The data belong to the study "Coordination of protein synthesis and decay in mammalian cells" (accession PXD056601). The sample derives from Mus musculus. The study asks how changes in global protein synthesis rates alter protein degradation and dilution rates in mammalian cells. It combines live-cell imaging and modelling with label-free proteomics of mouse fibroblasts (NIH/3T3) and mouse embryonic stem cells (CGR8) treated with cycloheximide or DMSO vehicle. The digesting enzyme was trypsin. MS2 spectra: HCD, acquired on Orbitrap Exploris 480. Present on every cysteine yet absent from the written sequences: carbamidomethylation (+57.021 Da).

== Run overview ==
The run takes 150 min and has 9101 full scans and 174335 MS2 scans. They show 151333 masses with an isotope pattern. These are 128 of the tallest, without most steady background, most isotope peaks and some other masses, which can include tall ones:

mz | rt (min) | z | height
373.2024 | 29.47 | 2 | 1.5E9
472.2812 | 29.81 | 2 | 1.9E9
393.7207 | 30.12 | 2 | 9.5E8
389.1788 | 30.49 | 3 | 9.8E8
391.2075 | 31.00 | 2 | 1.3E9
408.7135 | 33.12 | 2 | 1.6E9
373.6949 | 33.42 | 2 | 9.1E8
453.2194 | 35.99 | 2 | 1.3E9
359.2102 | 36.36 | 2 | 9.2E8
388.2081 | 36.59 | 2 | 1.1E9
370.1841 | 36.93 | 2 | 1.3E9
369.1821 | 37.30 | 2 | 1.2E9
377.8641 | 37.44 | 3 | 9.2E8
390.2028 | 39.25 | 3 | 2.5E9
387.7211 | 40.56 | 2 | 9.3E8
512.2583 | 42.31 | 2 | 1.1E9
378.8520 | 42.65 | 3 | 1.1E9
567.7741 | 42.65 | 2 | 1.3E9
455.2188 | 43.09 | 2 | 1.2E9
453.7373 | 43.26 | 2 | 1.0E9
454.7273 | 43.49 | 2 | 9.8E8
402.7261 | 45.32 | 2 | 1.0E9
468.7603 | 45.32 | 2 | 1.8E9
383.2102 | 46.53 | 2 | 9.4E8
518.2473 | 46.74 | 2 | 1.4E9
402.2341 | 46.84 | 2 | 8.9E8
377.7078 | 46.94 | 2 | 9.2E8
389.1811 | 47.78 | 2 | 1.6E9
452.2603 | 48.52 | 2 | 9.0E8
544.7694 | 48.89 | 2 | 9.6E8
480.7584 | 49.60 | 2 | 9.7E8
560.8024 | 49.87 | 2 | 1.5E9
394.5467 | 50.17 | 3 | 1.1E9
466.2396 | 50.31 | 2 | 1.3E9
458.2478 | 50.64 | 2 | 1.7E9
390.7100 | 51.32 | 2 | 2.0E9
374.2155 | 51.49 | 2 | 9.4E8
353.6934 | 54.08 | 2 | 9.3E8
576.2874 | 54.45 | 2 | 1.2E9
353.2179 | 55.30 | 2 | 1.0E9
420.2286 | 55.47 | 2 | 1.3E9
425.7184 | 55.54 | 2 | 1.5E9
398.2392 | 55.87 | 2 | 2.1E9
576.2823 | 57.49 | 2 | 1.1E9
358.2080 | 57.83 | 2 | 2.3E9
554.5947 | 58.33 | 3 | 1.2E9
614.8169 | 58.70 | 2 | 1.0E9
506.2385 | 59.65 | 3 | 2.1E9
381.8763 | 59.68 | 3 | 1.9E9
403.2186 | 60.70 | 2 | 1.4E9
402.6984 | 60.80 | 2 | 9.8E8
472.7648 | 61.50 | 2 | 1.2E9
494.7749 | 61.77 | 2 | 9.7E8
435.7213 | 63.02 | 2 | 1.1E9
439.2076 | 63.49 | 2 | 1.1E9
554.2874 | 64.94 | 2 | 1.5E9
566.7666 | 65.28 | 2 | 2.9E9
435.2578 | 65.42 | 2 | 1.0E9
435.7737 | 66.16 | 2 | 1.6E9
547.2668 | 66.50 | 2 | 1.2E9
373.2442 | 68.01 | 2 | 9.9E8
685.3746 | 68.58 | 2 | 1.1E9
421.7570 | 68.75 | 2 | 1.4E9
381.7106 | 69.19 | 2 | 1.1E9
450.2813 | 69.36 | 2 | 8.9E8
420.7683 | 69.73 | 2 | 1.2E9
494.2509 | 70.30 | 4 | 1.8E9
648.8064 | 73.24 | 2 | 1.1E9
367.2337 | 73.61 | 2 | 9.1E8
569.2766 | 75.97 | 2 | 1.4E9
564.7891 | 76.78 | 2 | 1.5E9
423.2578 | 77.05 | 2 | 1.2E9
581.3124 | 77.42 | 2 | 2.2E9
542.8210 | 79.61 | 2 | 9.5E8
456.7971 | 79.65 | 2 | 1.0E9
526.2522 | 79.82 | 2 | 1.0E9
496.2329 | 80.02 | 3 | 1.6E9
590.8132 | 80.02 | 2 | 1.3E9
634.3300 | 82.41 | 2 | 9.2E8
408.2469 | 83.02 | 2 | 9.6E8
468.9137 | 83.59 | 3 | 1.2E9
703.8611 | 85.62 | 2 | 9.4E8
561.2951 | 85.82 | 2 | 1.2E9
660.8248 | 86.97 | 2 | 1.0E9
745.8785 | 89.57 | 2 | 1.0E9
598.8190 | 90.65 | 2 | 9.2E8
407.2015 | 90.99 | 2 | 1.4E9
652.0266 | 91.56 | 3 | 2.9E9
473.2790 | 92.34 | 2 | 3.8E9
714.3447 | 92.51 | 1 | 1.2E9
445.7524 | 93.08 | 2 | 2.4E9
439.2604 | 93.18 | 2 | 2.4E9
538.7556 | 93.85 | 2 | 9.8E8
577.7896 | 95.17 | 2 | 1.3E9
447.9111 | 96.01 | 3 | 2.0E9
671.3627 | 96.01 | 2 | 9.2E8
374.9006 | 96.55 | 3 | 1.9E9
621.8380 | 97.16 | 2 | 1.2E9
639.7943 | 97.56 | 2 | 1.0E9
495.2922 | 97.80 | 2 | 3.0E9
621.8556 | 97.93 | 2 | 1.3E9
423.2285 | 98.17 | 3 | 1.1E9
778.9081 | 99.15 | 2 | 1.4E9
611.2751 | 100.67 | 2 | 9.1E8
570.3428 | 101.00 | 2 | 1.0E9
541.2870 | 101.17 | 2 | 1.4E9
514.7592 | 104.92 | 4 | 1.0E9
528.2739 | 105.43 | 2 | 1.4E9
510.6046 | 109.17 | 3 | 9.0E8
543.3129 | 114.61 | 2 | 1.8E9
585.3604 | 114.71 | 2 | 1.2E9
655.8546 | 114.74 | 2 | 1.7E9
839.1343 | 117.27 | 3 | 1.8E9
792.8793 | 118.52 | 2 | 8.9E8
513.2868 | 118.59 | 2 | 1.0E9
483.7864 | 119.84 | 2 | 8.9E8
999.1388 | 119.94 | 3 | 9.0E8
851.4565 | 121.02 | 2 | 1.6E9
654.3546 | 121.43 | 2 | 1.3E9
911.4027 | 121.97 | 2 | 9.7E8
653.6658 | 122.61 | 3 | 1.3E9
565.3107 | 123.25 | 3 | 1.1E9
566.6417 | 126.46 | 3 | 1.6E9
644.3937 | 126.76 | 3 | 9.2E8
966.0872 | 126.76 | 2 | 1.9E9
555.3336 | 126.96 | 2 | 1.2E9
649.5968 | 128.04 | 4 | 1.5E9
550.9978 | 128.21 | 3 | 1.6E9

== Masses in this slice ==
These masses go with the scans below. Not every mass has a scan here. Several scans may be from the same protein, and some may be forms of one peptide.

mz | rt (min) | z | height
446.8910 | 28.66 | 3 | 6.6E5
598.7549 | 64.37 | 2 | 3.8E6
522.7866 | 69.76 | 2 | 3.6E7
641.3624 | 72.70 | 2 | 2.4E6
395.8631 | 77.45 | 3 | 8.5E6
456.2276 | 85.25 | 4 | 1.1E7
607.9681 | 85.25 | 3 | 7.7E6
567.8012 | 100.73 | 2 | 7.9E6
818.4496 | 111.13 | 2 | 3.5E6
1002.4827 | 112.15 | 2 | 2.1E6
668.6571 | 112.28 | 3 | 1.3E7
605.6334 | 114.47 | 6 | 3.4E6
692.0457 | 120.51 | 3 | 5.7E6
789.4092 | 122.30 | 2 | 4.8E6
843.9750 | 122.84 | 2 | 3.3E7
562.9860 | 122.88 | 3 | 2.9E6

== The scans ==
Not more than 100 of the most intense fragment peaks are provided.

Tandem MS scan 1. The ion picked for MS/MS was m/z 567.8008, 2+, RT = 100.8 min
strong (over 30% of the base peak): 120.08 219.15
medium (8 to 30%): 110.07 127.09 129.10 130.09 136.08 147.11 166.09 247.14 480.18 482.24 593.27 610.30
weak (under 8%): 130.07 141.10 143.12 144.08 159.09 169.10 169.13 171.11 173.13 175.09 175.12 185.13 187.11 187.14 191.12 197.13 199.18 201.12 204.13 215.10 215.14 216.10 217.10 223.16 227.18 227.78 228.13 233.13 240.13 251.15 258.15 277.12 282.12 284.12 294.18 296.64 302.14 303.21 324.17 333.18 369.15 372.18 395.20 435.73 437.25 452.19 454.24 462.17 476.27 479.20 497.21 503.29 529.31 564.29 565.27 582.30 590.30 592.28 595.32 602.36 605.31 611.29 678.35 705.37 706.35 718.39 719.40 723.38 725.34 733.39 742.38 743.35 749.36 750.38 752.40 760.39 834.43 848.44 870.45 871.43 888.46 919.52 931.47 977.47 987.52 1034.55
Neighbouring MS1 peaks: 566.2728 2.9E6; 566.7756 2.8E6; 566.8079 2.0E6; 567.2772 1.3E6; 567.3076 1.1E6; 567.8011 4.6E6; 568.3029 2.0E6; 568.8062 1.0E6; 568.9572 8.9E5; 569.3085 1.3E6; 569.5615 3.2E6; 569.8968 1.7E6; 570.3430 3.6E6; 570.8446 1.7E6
Peak labels: y1 +F 166.09, y4 +HLL 529.31, y7 +SGS 760.39, y8 +Q 888.46, y9 +V 987.52, b2 +FV 247.14, b7 743.35, b7^2 372.18, y7-18 742.38, y8-18 870.45, y8-17 871.43, y8-18^2 435.73, b7-18 725.34, a2 219.15, int GSH 282.12, int SGSH 369.15, int GSHL 395.20, Imm-H 110.07, Imm-F 120.08
Suggested sequence: FVQSGSHLLF
Probability correct: 75%
Not ruled out: anything else (25%)
Protein: Multifunctional procollagen lysine hydroxylase and glycosyltransferase LH3 (Plod3, Q9R0E1), if the peptide is right

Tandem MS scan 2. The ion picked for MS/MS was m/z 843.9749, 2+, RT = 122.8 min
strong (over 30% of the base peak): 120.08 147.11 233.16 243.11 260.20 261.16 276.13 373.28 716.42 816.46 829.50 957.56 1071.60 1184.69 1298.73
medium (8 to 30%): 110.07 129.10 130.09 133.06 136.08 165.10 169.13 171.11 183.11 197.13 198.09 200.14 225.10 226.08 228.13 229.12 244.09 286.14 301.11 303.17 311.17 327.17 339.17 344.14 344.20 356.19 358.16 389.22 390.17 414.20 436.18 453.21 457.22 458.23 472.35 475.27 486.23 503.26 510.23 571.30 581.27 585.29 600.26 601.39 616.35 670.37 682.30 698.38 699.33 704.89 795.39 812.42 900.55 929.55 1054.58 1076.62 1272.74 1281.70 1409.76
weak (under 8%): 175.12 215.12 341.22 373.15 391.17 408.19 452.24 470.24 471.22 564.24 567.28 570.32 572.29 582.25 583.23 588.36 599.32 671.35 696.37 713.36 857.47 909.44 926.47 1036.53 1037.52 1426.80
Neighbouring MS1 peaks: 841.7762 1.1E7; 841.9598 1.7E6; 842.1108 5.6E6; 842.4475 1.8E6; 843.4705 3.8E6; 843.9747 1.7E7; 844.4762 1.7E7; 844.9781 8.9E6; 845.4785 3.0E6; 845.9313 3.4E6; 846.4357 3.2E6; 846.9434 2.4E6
Peak labels: y1 +K 147.11, y2 +L 260.20, y3 +I 373.28, y4 +V 472.35, y5 +E 601.39, y6 +D 716.42, y7 +L 829.50, y8 +A 900.55, y9 +G 957.56, y10 +N 1071.60, y11 +L 1184.69, y12 +N 1298.73, y13 +Q 1426.80, b2 +IF 261.16, b3 +Q 389.22, b4 +N 503.26, b5 +L 616.35, y1-18 129.10, y1-17 130.09, y10-17 1054.58, y12-17 1281.70, y13-18^2 704.89, b4-17 486.23, b5-17 599.32, b6-17 713.36, a2 233.16, a4 475.27, int NL-28 200.14, int QN-28 215.12, int NL 228.13, int LD 229.12, int QN 243.11, int FQ 276.13, int DEV 344.14, int QNL 356.19, int LDE 358.16, int FQN 390.17, int QNLN 470.24, Imm-F 120.08
Suggested sequence: IFQNLNGALDEVILK
Probability correct: 99%
Protein: Multifunctional procollagen lysine hydroxylase and glycosyltransferase LH3 (Plod3, Q9R0E1)

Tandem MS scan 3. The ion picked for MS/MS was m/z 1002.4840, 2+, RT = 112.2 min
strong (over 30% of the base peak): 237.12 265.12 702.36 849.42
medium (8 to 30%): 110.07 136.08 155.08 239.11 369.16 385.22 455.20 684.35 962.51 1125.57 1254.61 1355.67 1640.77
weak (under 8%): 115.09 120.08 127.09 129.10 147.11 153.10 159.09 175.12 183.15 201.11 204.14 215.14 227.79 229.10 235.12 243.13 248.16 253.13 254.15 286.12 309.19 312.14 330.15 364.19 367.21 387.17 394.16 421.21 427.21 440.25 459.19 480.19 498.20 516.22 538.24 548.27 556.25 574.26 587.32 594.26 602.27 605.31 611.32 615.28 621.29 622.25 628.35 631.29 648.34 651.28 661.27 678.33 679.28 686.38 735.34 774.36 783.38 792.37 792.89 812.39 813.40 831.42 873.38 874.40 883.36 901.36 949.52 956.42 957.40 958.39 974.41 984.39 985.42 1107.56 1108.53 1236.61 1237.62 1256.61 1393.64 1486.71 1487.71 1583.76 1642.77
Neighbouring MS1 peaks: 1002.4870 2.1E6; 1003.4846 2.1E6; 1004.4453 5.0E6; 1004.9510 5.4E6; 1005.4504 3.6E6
Peak labels: y1 +K 147.11, y2 +T 248.16, y3 +H 385.22, y4 +Y 548.27, y5 +G 605.31, y6 +P 702.36, y7 +F 849.42, y8 +L 962.51, y9 +Y 1125.57, y10 +E 1254.61, y11 +T 1355.67, y11^2 678.33, y12 +M 1486.71, y13 +P 1583.76, y13^2 792.37, y14 +G 1640.77, b2 +TY 265.12, b3 +V 364.19, b4 +G 421.21, y1-18 129.10, y3-18 367.21, y6-18 684.35, y7-18 831.42, y9-18 1107.56, y9-17 1108.53, y10-18 1236.61, y12-17^2 735.34, y13-18^2 783.38, y14-17^2 812.39, b6-18 631.29, a2 237.12, int GP-28 127.09, int GP 155.08, int PM-28 201.11, int PM 229.10, int HT 239.11, int VGP 254.15, int GPM 286.12, int PMT-18 312.14, int PMT 330.15, int GPMT 387.17, int TEY 394.16, int PGYH 455.20, int PMTE 459.19, int PGYHT 556.25, int PMTEY 622.25, Imm-H 110.07, Imm-F 120.08, Imm-Y 136.08, y10-18 iso1 1237.62, y12 iso1 1487.71
Suggested sequence: TYVGPMTEYLFPGYHTK
Probability correct: 99%
Protein: Multifunctional procollagen lysine hydroxylase and glycosyltransferase LH3 (Plod3, Q9R0E1)

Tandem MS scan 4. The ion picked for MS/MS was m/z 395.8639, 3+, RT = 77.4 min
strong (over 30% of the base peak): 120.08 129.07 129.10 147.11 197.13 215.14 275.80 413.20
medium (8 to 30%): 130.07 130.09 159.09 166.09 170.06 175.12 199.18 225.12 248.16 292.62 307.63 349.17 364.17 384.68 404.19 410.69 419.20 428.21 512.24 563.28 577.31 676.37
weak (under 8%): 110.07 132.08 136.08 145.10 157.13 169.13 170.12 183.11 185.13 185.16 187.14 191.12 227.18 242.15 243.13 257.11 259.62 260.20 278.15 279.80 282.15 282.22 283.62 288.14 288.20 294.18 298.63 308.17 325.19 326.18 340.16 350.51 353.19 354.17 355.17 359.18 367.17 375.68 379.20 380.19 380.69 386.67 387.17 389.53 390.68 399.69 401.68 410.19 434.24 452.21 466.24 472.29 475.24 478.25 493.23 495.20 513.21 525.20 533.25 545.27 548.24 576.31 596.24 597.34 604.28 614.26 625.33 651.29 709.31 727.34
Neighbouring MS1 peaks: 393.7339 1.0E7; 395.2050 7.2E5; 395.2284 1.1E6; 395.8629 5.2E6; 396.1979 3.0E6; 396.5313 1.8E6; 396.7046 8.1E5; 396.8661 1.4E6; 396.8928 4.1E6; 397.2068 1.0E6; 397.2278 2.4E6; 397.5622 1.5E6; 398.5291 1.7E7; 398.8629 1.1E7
Peak labels: y1 +K 147.11, y2 +M 278.15, y3 +T 379.20, b6^2 404.19, y1-18 129.10, y1-17 130.09, b2-64 197.13
Suggested sequence: LM[+15.9949]RDM[+15.9949]KTMK
Probability correct: 85%
Not ruled out: anything else (15%)
Protein: BBSome complex member BBS2 (Bbs2, Q9CWF6)

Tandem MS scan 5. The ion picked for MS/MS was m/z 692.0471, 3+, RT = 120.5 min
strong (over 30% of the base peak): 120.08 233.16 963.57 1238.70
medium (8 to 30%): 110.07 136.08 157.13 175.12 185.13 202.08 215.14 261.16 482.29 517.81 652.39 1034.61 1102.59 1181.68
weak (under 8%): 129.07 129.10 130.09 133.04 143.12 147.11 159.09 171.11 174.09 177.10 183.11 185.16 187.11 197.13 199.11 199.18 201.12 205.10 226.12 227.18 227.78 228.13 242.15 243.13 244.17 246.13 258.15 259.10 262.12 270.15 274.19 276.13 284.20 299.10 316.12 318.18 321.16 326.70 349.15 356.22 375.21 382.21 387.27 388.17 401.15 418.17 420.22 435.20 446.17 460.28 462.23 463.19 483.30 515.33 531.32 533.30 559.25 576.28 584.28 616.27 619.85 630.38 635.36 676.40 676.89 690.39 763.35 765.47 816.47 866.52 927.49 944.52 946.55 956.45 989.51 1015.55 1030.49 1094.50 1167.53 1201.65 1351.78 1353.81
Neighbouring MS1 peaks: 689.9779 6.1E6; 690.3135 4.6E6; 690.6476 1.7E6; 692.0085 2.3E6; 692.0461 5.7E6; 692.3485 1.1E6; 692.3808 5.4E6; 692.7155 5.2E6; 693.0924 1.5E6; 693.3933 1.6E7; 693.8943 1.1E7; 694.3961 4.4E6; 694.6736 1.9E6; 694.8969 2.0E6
Peak labels: y1 +R 175.12, y2 +V 274.19, y3 +I 387.27, y4 +Q 515.33, y5 +H 652.39, y5^2 326.70, y6 +I 765.47, y7 +T 866.52, y8 +P 963.57, y8^2 482.29, y9 +A 1034.61, y9^2 517.81, y10 +F 1181.68, y11 +G 1238.70, y11^2 619.85, y12 +I 1351.78, b2 +FL 261.16, b3 +N 375.21, b4 +S 462.23, b6 +GG 576.28, y5-17 635.36, y8-17 946.55, b6-17 559.25, a2 233.16, int IG-28 143.12, int IG 171.11, int NS-28 174.09, int GF-28 177.10, int TI-18 197.13, int PT 199.11, int NS 202.08, int GF 205.10, int TI 215.14, int LN 228.13, int QI 242.15, int NSG 259.10, int GGF 262.12, int APT 270.15, int GFA 276.13, int NSGG 316.12, int GFI 318.18, int SGGF 349.15, int PTIHQI 690.39, Imm-H 110.07, Imm-F 120.08
Suggested sequence: FLNSGGFIGFAPTIHQIVR
Probability correct: 99%
Protein: Multifunctional procollagen lysine hydroxylase and glycosyltransferase LH3 (Plod3, Q9R0E1)

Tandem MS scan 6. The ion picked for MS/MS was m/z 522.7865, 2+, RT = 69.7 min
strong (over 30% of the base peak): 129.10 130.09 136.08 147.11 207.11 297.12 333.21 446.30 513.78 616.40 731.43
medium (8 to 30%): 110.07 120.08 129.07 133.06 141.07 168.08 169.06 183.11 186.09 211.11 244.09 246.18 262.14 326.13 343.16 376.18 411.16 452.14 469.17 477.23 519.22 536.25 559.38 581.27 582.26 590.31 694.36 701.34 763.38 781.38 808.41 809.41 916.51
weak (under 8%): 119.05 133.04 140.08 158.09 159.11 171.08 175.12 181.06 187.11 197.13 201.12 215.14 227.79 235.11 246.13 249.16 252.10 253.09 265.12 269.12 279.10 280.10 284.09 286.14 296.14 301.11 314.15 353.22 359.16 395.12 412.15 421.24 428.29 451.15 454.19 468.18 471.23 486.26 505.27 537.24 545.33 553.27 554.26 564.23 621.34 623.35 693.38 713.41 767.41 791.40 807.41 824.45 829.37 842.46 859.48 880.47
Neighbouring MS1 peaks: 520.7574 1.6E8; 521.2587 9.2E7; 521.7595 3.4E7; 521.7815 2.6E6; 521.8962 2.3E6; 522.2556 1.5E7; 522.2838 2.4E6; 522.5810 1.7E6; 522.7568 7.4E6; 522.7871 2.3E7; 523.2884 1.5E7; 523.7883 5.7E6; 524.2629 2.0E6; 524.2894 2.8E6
Peak labels: y1 +K 147.11, y2 +V 246.18, y3 +S 333.21, y4 +L 446.30, y5 +L 559.38, y6 +G 616.40, y7 +D 731.43, y8 +Q 859.48, y9 +G 916.51, b2 +QG 186.09, b3 +Q 314.15, y1-18 129.10, y1-17 130.09, y4-18 428.29, y7-18 713.41, y8-17 842.46, y8-18^2 421.24, b2-18 168.08, b2-17 169.06, b3-18 296.14, b3-17 297.12, b4-18 411.16, b4-17 412.15, b5-18 468.18, b5-17 469.17, b6-18 581.27, b8-18 781.38, a2 158.09, prec-18^2 513.78, int SV-28 159.11, int LS-18 183.11, int SV 187.11, int LS 201.12, int QD 244.09, int DGL 286.14, int GQD 301.11
Suggested sequence: QGQDGLLSVK
Probability correct: 99%
Protein: Endoplasmic reticulum resident protein 29 (Erp29, P57759)

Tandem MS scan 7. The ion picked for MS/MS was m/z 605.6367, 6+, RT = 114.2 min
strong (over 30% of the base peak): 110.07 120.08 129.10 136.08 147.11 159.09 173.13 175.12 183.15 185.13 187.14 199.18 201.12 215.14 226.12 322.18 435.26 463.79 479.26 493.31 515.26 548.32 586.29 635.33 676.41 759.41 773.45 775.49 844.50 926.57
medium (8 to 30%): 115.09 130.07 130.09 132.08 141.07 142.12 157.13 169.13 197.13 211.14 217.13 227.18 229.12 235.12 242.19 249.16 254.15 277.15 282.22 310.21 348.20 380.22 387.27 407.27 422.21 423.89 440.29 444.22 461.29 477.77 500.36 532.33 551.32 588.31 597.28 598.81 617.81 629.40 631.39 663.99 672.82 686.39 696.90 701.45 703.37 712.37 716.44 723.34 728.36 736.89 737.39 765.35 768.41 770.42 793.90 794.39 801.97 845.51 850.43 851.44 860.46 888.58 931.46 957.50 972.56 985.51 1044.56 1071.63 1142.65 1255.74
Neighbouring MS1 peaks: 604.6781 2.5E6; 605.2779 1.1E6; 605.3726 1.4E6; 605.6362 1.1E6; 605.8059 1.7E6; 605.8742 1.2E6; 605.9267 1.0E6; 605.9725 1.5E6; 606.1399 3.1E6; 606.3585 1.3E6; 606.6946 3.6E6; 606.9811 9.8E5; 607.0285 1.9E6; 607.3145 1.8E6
Peak labels: y1 +K 147.11, y5 551.32, y8 +QDH 931.46, y9 +L 1044.56, y11^2 +PQ 635.33, y11^3 423.89, y12^2 +W 728.36, b2 +IS 201.12, y1-18 129.10, y1-17 130.09, b17-18^2 985.51, a2 173.13, int PHI 348.20, Imm-H 110.07, Imm-F 120.08, Imm-Y 136.08, Imm-W 159.09
Suggested sequence: ISLFLHNSEVYHEPHIADAWPQLQDHFSAVK
Probability correct: 60%
Not ruled out: anything else (40%)
Protein: Multifunctional procollagen lysine hydroxylase and glycosyltransferase LH3 (Plod3, Q9R0E1), if the peptide is right
Likely co-fragmented peptide: LTPLHLAVQAGSEIIVR (3+, m/z 606.36): y1 175.12, b2 215.14, y3 387.27, y4 500.36, y5 629.40, y7 773.45, y11 1142.65, y12 1255.74

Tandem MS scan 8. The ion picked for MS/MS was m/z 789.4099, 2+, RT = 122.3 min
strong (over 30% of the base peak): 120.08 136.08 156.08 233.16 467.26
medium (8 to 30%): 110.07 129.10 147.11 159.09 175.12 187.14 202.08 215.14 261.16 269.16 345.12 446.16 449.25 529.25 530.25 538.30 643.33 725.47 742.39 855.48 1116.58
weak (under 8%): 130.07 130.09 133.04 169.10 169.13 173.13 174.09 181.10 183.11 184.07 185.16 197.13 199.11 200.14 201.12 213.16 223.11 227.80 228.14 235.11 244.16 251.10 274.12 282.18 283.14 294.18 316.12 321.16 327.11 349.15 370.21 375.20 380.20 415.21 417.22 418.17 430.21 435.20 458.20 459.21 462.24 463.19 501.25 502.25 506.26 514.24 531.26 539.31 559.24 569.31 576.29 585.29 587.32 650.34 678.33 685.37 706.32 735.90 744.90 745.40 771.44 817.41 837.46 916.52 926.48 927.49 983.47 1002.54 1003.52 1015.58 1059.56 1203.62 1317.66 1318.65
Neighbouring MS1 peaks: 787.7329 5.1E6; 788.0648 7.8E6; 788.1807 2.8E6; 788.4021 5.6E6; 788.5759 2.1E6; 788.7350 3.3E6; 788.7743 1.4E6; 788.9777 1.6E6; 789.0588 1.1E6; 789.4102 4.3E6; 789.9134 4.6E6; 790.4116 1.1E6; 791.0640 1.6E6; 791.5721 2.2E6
Relative to scan 5, the neutral mass is about 496.31 Da lighter. Recurring here: that scan's b2, b3, b4 and b6. Moved by the same mass: that scan's y5 to 156.08 (y1 here), y6 to 269.16 (y2 here), y7 to 370.21 (y3 here), y8 to 467.26 (y4 here), y9 to 538.30 (y5 here).
Peak labels: y1 +H 156.08, y2 +I 269.16, y3 +T 370.21, y4 +P 467.26, y5 +A 538.30, y6 +F 685.37, y7 +G 742.39, y8 +I 855.48, y9 +F 1002.54, y10 +G 1059.56, y11 +G 1116.58, y12 +S 1203.62, y13 +N 1317.66, b2 +FL 261.16, b3 +N 375.20, b4 +S 462.24, b6 +GG 576.29, y4-18 449.25, y8-18 837.46, y13-18^2 650.34, b5-18 501.25, b7-17 706.32, a2 233.16, int AP 169.10, int NS-28 174.09, int PT-18 181.10, int NS-18 184.07, int TI-28 187.14, int TI-18 197.13, int PT 199.11, int LN-28 200.14, int NS 202.08, int TI 215.14, int LN 228.14, int SGGF 349.15, Imm-H 110.07, Imm-F 120.08
Suggested sequence: FLNSGGFIGFAPTIH
Probability correct: 99%
Protein: Multifunctional procollagen lysine hydroxylase and glycosyltransferase LH3 (Plod3, Q9R0E1)

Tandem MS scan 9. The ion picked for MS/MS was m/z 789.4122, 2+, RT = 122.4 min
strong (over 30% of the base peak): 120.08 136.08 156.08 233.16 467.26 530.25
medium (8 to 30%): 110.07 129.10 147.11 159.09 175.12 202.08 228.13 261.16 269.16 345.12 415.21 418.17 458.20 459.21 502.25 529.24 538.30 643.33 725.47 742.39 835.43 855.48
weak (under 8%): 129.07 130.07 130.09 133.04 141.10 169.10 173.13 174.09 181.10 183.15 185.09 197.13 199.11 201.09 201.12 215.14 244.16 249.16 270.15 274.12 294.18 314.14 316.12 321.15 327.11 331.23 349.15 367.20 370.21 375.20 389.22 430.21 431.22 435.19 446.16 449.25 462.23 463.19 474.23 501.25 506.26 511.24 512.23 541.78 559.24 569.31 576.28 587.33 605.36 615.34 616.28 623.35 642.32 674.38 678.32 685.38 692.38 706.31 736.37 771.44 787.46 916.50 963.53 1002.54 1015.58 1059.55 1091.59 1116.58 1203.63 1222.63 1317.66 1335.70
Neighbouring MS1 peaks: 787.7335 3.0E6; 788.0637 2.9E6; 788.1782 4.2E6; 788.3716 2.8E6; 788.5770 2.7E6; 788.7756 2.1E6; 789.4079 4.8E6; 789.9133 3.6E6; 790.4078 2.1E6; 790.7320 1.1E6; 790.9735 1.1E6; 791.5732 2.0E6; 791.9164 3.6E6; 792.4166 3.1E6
Same precursor as scan 8 and at about the same time. Recurring here: scan 8's y5, y7, y8, y9, y10, y11, y12 and y13.
Peak labels: y1 +H 156.08, y2 +I 269.16, y3 +T 370.21, y4 +P 467.26, y5 +A 538.30, y7 +GF 742.39, y8 +I 855.48, y9 +F 1002.54, y10 +G 1059.55, y11 +G 1116.58, y12 +S 1203.63, y13 +N 1317.66, b2 +FL 261.16, b3 +N 375.20, b4 +S 462.23, b6 +GG 576.28, y4-18 449.25, b5-18 501.25, a2 233.16, int AP-28 141.10, int AP 169.10, int NS-28 174.09, int PT-18 181.10, int TI-18 197.13, int PT 199.11, int NS 202.08, int TI 215.14, int LN 228.13, int APT 270.15, int NSGG 316.12, int SGGF 349.15, int IGFA 389.22, Imm-H 110.07, Imm-F 120.08
Suggested sequence: FLNSGGFIGFAPTIH
Probability correct: 99%
Protein: Multifunctional procollagen lysine hydroxylase and glycosyltransferase LH3 (Plod3, Q9R0E1)

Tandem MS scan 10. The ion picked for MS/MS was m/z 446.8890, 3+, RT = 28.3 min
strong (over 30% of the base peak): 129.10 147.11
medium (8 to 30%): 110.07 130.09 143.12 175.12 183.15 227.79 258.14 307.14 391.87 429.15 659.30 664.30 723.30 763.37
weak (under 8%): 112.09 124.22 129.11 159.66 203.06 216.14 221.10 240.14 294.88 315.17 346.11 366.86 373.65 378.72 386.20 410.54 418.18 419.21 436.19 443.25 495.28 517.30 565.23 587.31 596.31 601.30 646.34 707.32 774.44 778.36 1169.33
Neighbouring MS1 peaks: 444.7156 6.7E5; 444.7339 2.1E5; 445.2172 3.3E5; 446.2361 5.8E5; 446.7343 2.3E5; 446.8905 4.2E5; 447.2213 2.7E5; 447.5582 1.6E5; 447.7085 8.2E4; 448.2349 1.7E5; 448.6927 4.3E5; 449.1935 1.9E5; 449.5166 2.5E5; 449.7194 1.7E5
Peak labels: y1 +K 147.11, y4 +ELQ 517.30, y5 +E 646.34, y6 +K 774.44, y8^2 +SK 495.28, y10^2 +SD 596.31, b5 565.23, y1-18 129.10, y1-17 130.09, y2-17 258.14, y6-18^2 378.72, y10-18^2 587.31
Suggested sequence: M[+15.9949]SDSKKEELQK
Probability correct: 99%
Protein: Endoplasmic reticulum resident protein 29 (Erp29, P57759)

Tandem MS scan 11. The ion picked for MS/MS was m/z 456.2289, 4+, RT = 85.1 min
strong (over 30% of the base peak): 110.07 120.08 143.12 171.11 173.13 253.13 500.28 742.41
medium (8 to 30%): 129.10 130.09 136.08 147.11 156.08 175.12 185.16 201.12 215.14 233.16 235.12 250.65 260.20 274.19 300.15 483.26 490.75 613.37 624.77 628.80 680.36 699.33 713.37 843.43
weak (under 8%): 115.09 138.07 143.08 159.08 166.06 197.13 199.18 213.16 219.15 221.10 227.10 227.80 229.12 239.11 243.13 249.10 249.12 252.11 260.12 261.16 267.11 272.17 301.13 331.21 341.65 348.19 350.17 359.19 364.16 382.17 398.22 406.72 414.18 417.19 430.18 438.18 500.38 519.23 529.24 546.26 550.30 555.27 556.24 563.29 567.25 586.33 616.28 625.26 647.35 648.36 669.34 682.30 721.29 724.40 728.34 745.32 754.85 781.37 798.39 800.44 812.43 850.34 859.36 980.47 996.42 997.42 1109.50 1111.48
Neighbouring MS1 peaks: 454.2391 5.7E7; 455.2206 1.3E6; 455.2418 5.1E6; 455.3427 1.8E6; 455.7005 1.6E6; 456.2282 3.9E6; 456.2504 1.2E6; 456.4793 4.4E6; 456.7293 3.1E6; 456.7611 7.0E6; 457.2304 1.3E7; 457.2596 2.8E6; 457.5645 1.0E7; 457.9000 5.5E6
Peak labels: y1 +H 156.08, y2 +P 253.13, y3 +E 382.17, y4 +H 519.23, y4^2 260.12, y5 +Y 682.30, y5^2 341.65, y6 +V 781.37, y9 +NSE 1111.48, y9^2 556.24, y10^2 +H 624.77, y12^2 +FL 754.85, b2 +IS 201.12, y1-18 138.07, y2-18 235.12, y3-18 364.16, a2 173.13, int SLF 348.19, int FLH 398.22, int EVYH 529.24, Imm-H 110.07, Imm-F 120.08, Imm-Y 136.08
Suggested sequence: ISLFLHNSEVYHEPH
Probability correct: 99%
Protein: Multifunctional procollagen lysine hydroxylase and glycosyltransferase LH3 (Plod3, Q9R0E1)

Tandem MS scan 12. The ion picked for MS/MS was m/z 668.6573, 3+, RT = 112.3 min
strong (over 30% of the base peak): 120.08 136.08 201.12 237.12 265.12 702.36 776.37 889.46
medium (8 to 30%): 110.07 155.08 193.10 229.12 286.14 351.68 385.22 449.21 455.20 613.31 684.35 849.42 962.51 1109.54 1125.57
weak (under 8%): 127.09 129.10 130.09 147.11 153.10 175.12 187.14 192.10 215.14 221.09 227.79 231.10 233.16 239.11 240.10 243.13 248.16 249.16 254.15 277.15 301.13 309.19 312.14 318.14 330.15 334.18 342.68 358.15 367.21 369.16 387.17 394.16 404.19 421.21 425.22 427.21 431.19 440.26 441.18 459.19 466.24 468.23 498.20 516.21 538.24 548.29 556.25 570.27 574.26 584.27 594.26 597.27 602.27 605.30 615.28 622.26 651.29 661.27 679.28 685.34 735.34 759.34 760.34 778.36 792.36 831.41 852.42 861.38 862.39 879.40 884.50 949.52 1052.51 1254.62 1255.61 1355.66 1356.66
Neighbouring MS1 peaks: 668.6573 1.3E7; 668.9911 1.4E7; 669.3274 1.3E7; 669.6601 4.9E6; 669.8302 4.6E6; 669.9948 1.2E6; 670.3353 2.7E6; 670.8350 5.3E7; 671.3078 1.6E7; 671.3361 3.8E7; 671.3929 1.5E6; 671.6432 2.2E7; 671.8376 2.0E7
Same neutral mass as scan 3, at another charge and at about the same time. The peaks in common include that scan's y4, y5, y6, y7, y8, y9, y10 and y11.
Peak labels: y1 +K 147.11, y2 +T 248.16, y3 +H 385.22, y4 +Y 548.29, y5 +G 605.30, y6 +P 702.36, y6^2 351.68, y7 +F 849.42, y7^2 425.22, y8 +L 962.51, y9 +Y 1125.57, y10 +E 1254.62, y11 +T 1355.66, b2 +TY 265.12, b4 +VG 421.21, y1-18 129.10, y1-17 130.09, y3-18 367.21, y6-18 684.35, y6-18^2 342.68, y7-18 831.41, y12-17^2 735.34, b8-18 861.38, a2 237.12, int GP-28 127.09, int GP 155.08, int GY-28 193.10, int GY 221.09, int TE 231.10, int YL-28 249.16, int VGP 254.15, int YL 277.15, int YH 301.13, int PMT-18 312.14, int PGY 318.14, int PMT 330.15, int GYH 358.15, int GPMT 387.17, int TEY 394.16, int PGYH 455.20, int PMTE 459.19, int PGYHT 556.25, int PMTEY 622.26, Imm-H 110.07, Imm-F 120.08, Imm-Y 136.08, y10 iso1 1255.61, y11 iso1 1356.66
Suggested sequence: TYVGPMTEYLFPGYHTK
Probability correct: 99%
Protein: Multifunctional procollagen lysine hydroxylase and glycosyltransferase LH3 (Plod3, Q9R0E1)
Likely co-fragmented peptide: DLGYIYFYQR (2+, m/z 669.33): y1 175.12, b2 229.12, b3 286.14, b4 449.21, y3 466.24, y4 613.31, y5 776.37, y6 889.46, y7 1052.51, y8 1109.54

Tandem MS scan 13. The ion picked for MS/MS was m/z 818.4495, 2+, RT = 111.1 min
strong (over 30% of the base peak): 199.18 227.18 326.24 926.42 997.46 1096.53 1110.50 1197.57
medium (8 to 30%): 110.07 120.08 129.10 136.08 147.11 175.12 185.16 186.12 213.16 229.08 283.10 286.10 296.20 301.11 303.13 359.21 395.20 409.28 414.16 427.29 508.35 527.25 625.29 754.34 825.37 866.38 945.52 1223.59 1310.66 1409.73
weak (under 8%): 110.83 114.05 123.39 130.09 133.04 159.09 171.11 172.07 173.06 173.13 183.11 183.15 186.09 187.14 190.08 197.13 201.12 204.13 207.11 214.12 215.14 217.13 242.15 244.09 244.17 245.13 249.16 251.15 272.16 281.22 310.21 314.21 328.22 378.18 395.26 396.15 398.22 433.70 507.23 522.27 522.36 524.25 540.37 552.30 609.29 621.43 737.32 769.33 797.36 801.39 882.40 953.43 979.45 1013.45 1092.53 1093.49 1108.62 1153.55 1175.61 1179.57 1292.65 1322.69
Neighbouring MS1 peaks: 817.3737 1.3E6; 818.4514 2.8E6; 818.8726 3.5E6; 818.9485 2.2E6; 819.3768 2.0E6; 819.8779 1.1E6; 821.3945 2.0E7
Peak labels: y1 +R 175.12, y3 +GY 395.20, y4 +E 524.25, y5 +T 625.29, y6 +E 754.34, y7 +A 825.37, y8 +T 926.42, y9 +A 997.46, y10 +V 1096.53, y11 +T 1197.57, y12 +I 1310.66, y13 +V 1409.73, b2 +LL 227.18, b3 +V 326.24, b5 +IT 540.37, y3-17 378.18, y9-18 979.45, y11-18 1179.57, y12-18 1292.65, b5-18 522.36, b6-18 621.43, a2 199.18, int VA 171.11, int TV-28 173.13, int TV-18 183.11, int LV-28 185.16, int IT-28 187.14, int IT-18 197.13, int TV 201.12, int LV 213.16, int IT 215.14, int TVA 272.16, int VIT-18 296.20, int VIT 314.21, int LVIT 427.29, Imm-Y 136.08
Suggested sequence: LLVITVATAETEGYR
Probability correct: 99%
Protein: Multifunctional procollagen lysine hydroxylase and glycosyltransferase LH3 (Plod3, Q9R0E1)

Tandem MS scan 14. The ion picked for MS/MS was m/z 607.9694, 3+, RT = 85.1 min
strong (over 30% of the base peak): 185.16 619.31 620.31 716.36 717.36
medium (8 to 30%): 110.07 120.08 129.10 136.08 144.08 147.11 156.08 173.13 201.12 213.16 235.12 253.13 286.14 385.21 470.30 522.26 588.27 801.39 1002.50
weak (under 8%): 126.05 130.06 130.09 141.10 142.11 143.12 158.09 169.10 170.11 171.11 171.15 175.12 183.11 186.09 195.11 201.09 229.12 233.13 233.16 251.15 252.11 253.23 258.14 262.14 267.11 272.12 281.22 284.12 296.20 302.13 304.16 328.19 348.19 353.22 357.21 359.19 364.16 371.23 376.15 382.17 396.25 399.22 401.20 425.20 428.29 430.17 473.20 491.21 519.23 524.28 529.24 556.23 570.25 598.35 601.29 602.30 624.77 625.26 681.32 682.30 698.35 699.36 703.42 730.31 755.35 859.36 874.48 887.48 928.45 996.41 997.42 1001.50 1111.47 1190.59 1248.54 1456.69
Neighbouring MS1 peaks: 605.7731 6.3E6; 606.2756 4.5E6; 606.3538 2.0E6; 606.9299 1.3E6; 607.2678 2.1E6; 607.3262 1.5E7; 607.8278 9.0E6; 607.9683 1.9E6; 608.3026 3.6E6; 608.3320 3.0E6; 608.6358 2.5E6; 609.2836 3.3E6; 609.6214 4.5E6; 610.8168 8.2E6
The same neutral mass as scan 11, at another charge and at about the same time. Recurring here: that scan's b2, y1, y2, y3, y4, y5, y9 and y10^2.
Peak labels: y1 +H 156.08, y2 +P 253.13, y3 +E 382.17, y4 +H 519.23, y5 +Y 682.30, y8 +SEV 997.42, y9 +N 1111.47, y10 +H 1248.54, y10^2 624.77, y11^2 +L 681.32, b2 +IS 201.12, y2-18 235.12, y3-18 364.16, b2-18 183.11, b3-18 296.20, a2 173.13, prec-17^3 602.30, Imm-H 110.07, Imm-F 120.08, Imm-Y 136.08
Suggested sequence: ISLFLHNSEVYHEPH
Probability correct: 99%
Protein: Multifunctional procollagen lysine hydroxylase and glycosyltransferase LH3 (Plod3, Q9R0E1)

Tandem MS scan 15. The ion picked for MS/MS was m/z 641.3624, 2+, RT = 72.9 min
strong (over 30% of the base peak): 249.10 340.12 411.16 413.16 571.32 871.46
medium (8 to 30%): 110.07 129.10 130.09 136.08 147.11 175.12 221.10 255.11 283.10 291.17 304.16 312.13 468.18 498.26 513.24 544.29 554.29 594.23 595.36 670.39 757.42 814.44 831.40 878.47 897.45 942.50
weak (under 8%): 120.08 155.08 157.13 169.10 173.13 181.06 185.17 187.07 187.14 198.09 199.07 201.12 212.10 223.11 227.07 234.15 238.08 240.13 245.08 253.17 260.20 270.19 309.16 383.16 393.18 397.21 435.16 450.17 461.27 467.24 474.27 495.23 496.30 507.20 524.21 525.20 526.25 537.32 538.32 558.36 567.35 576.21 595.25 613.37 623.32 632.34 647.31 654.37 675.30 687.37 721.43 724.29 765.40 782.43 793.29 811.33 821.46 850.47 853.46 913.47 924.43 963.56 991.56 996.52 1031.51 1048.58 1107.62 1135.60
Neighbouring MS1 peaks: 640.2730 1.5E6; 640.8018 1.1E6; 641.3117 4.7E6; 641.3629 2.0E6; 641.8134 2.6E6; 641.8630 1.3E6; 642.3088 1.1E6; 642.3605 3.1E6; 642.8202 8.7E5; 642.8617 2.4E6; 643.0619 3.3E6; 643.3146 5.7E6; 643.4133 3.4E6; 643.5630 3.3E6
Peak labels: y1 +K 147.11, y2 +S 234.15, y3 +G 291.17, y5 +GL 461.27, y7 +PE 687.37, y9 +PE 913.47, b2 +LR 270.19, b5 +VPE 595.36, b7 +PE 821.46, b8 +G 878.47, b9 +L 991.56, b10 +G 1048.58, b11 +S 1135.60, y1-18 129.10, y1-17 130.09, y10-17^2 498.26, b2-17 253.17, a8 850.47, a9 963.56, a11 1107.62
Suggested sequence: LRVPEPEGLGSK
Probability correct: 90%
Protein: Isoform PLEC-1A of Plectin (Plec, Q9QXS1-3)

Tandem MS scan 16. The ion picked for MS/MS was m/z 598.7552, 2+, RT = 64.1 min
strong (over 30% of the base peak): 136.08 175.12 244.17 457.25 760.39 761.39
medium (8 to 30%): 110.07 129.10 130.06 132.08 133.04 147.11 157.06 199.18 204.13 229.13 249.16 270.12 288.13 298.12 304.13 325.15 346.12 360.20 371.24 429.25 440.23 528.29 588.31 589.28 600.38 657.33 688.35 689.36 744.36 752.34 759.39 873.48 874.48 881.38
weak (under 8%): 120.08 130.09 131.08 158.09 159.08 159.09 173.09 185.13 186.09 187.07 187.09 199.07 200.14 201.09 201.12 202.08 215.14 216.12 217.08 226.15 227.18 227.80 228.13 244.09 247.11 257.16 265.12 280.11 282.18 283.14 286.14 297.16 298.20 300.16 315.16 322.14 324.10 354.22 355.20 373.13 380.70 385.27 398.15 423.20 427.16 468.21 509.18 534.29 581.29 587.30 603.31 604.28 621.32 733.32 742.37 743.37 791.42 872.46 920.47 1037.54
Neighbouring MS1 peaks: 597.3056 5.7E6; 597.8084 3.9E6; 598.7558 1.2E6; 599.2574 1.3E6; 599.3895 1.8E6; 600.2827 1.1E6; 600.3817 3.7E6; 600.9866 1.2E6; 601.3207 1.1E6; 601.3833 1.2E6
Peak labels: y1 +K 147.11, y2 +P 244.17, y4 +GQ 429.25, y5 +C 589.28, y6 +Y 752.34, y7 +E 881.38, y1-18 129.10, y1-17 130.09, y2-18 226.15, y3-18 354.22, y3-17 355.20, b2-18 298.12, b3-18 427.16, a2 288.13, int GQP 283.14, int CGQ 346.12, int YCGQ 509.18, Imm-C(cam) 133.04, Imm-Y 136.08, Imm-W 159.09
Suggested sequence: EWEYCGQPK
Probability correct: 99%
Protein: Peptidyl-tRNA hydrolase 2, mitochondrial (Ptrh2, Q8R2Y8)
Likely co-fragmented peptide: KVEYTLGEESEAPGQR (3+, m/z 598.30): y1 175.12, y3 360.20, y4 457.25, y5 528.29, y6 657.33, y7 744.36

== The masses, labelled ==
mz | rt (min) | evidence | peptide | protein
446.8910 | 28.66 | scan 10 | M[+15.9949]SDSKKEELQK | Erp29
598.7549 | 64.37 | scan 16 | EWEYCGQPK | Ptrh2
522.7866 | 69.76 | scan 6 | QGQDGLLSVK | Erp29
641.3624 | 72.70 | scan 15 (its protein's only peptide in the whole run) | LRVPEPEGLGSK | Plec (rests on one peptide)
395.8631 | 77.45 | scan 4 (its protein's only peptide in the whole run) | LM[+15.9949]RDM[+15.9949]KTMK | Bbs2 (rests on one peptide)
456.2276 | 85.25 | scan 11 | ISLFLHNSEVYHEPH | Plod3
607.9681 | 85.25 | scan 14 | ISLFLHNSEVYHEPH | Plod3
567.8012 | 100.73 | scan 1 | FVQSGSHLLF (uncertain) | Plod3, if the peptide is right
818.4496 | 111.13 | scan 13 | LLVITVATAETEGYR | Plod3
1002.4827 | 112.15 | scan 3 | TYVGPMTEYLFPGYHTK | Plod3
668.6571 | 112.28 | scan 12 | TYVGPMTEYLFPGYHTK | Plod3
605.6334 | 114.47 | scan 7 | ISLFLHNSEVYHEPHIADAWPQLQDHFSAVK (uncertain) | Plod3, if the peptide is right
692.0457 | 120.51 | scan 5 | FLNSGGFIGFAPTIHQIVR | Plod3
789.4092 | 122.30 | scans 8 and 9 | FLNSGGFIGFAPTIH | Plod3
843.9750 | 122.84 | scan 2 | IFQNLNGALDEVILK | Plod3
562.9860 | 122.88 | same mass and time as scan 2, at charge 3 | IFQNLNGALDEVILK | Plod3

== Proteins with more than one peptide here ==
- Scans 2, 3, 5, 8, 9, 11, 12, 13 and 14: 6 peptides of Multifunctional procollagen lysine hydroxylase and glycosyltransferase LH3 (Plod3, Q9R0E1). These scans cover residues 42-56, 166-184, 221-235, 331-345 and 632-648 of its 741 residues. Scans 1 and 7 may belong here too.
- Scans 6 and 10: 2 peptides of Endoplasmic reticulum resident protein 29 (Erp29, P57759). These scans cover residues 185-194 and 234-244 of its 262 residues.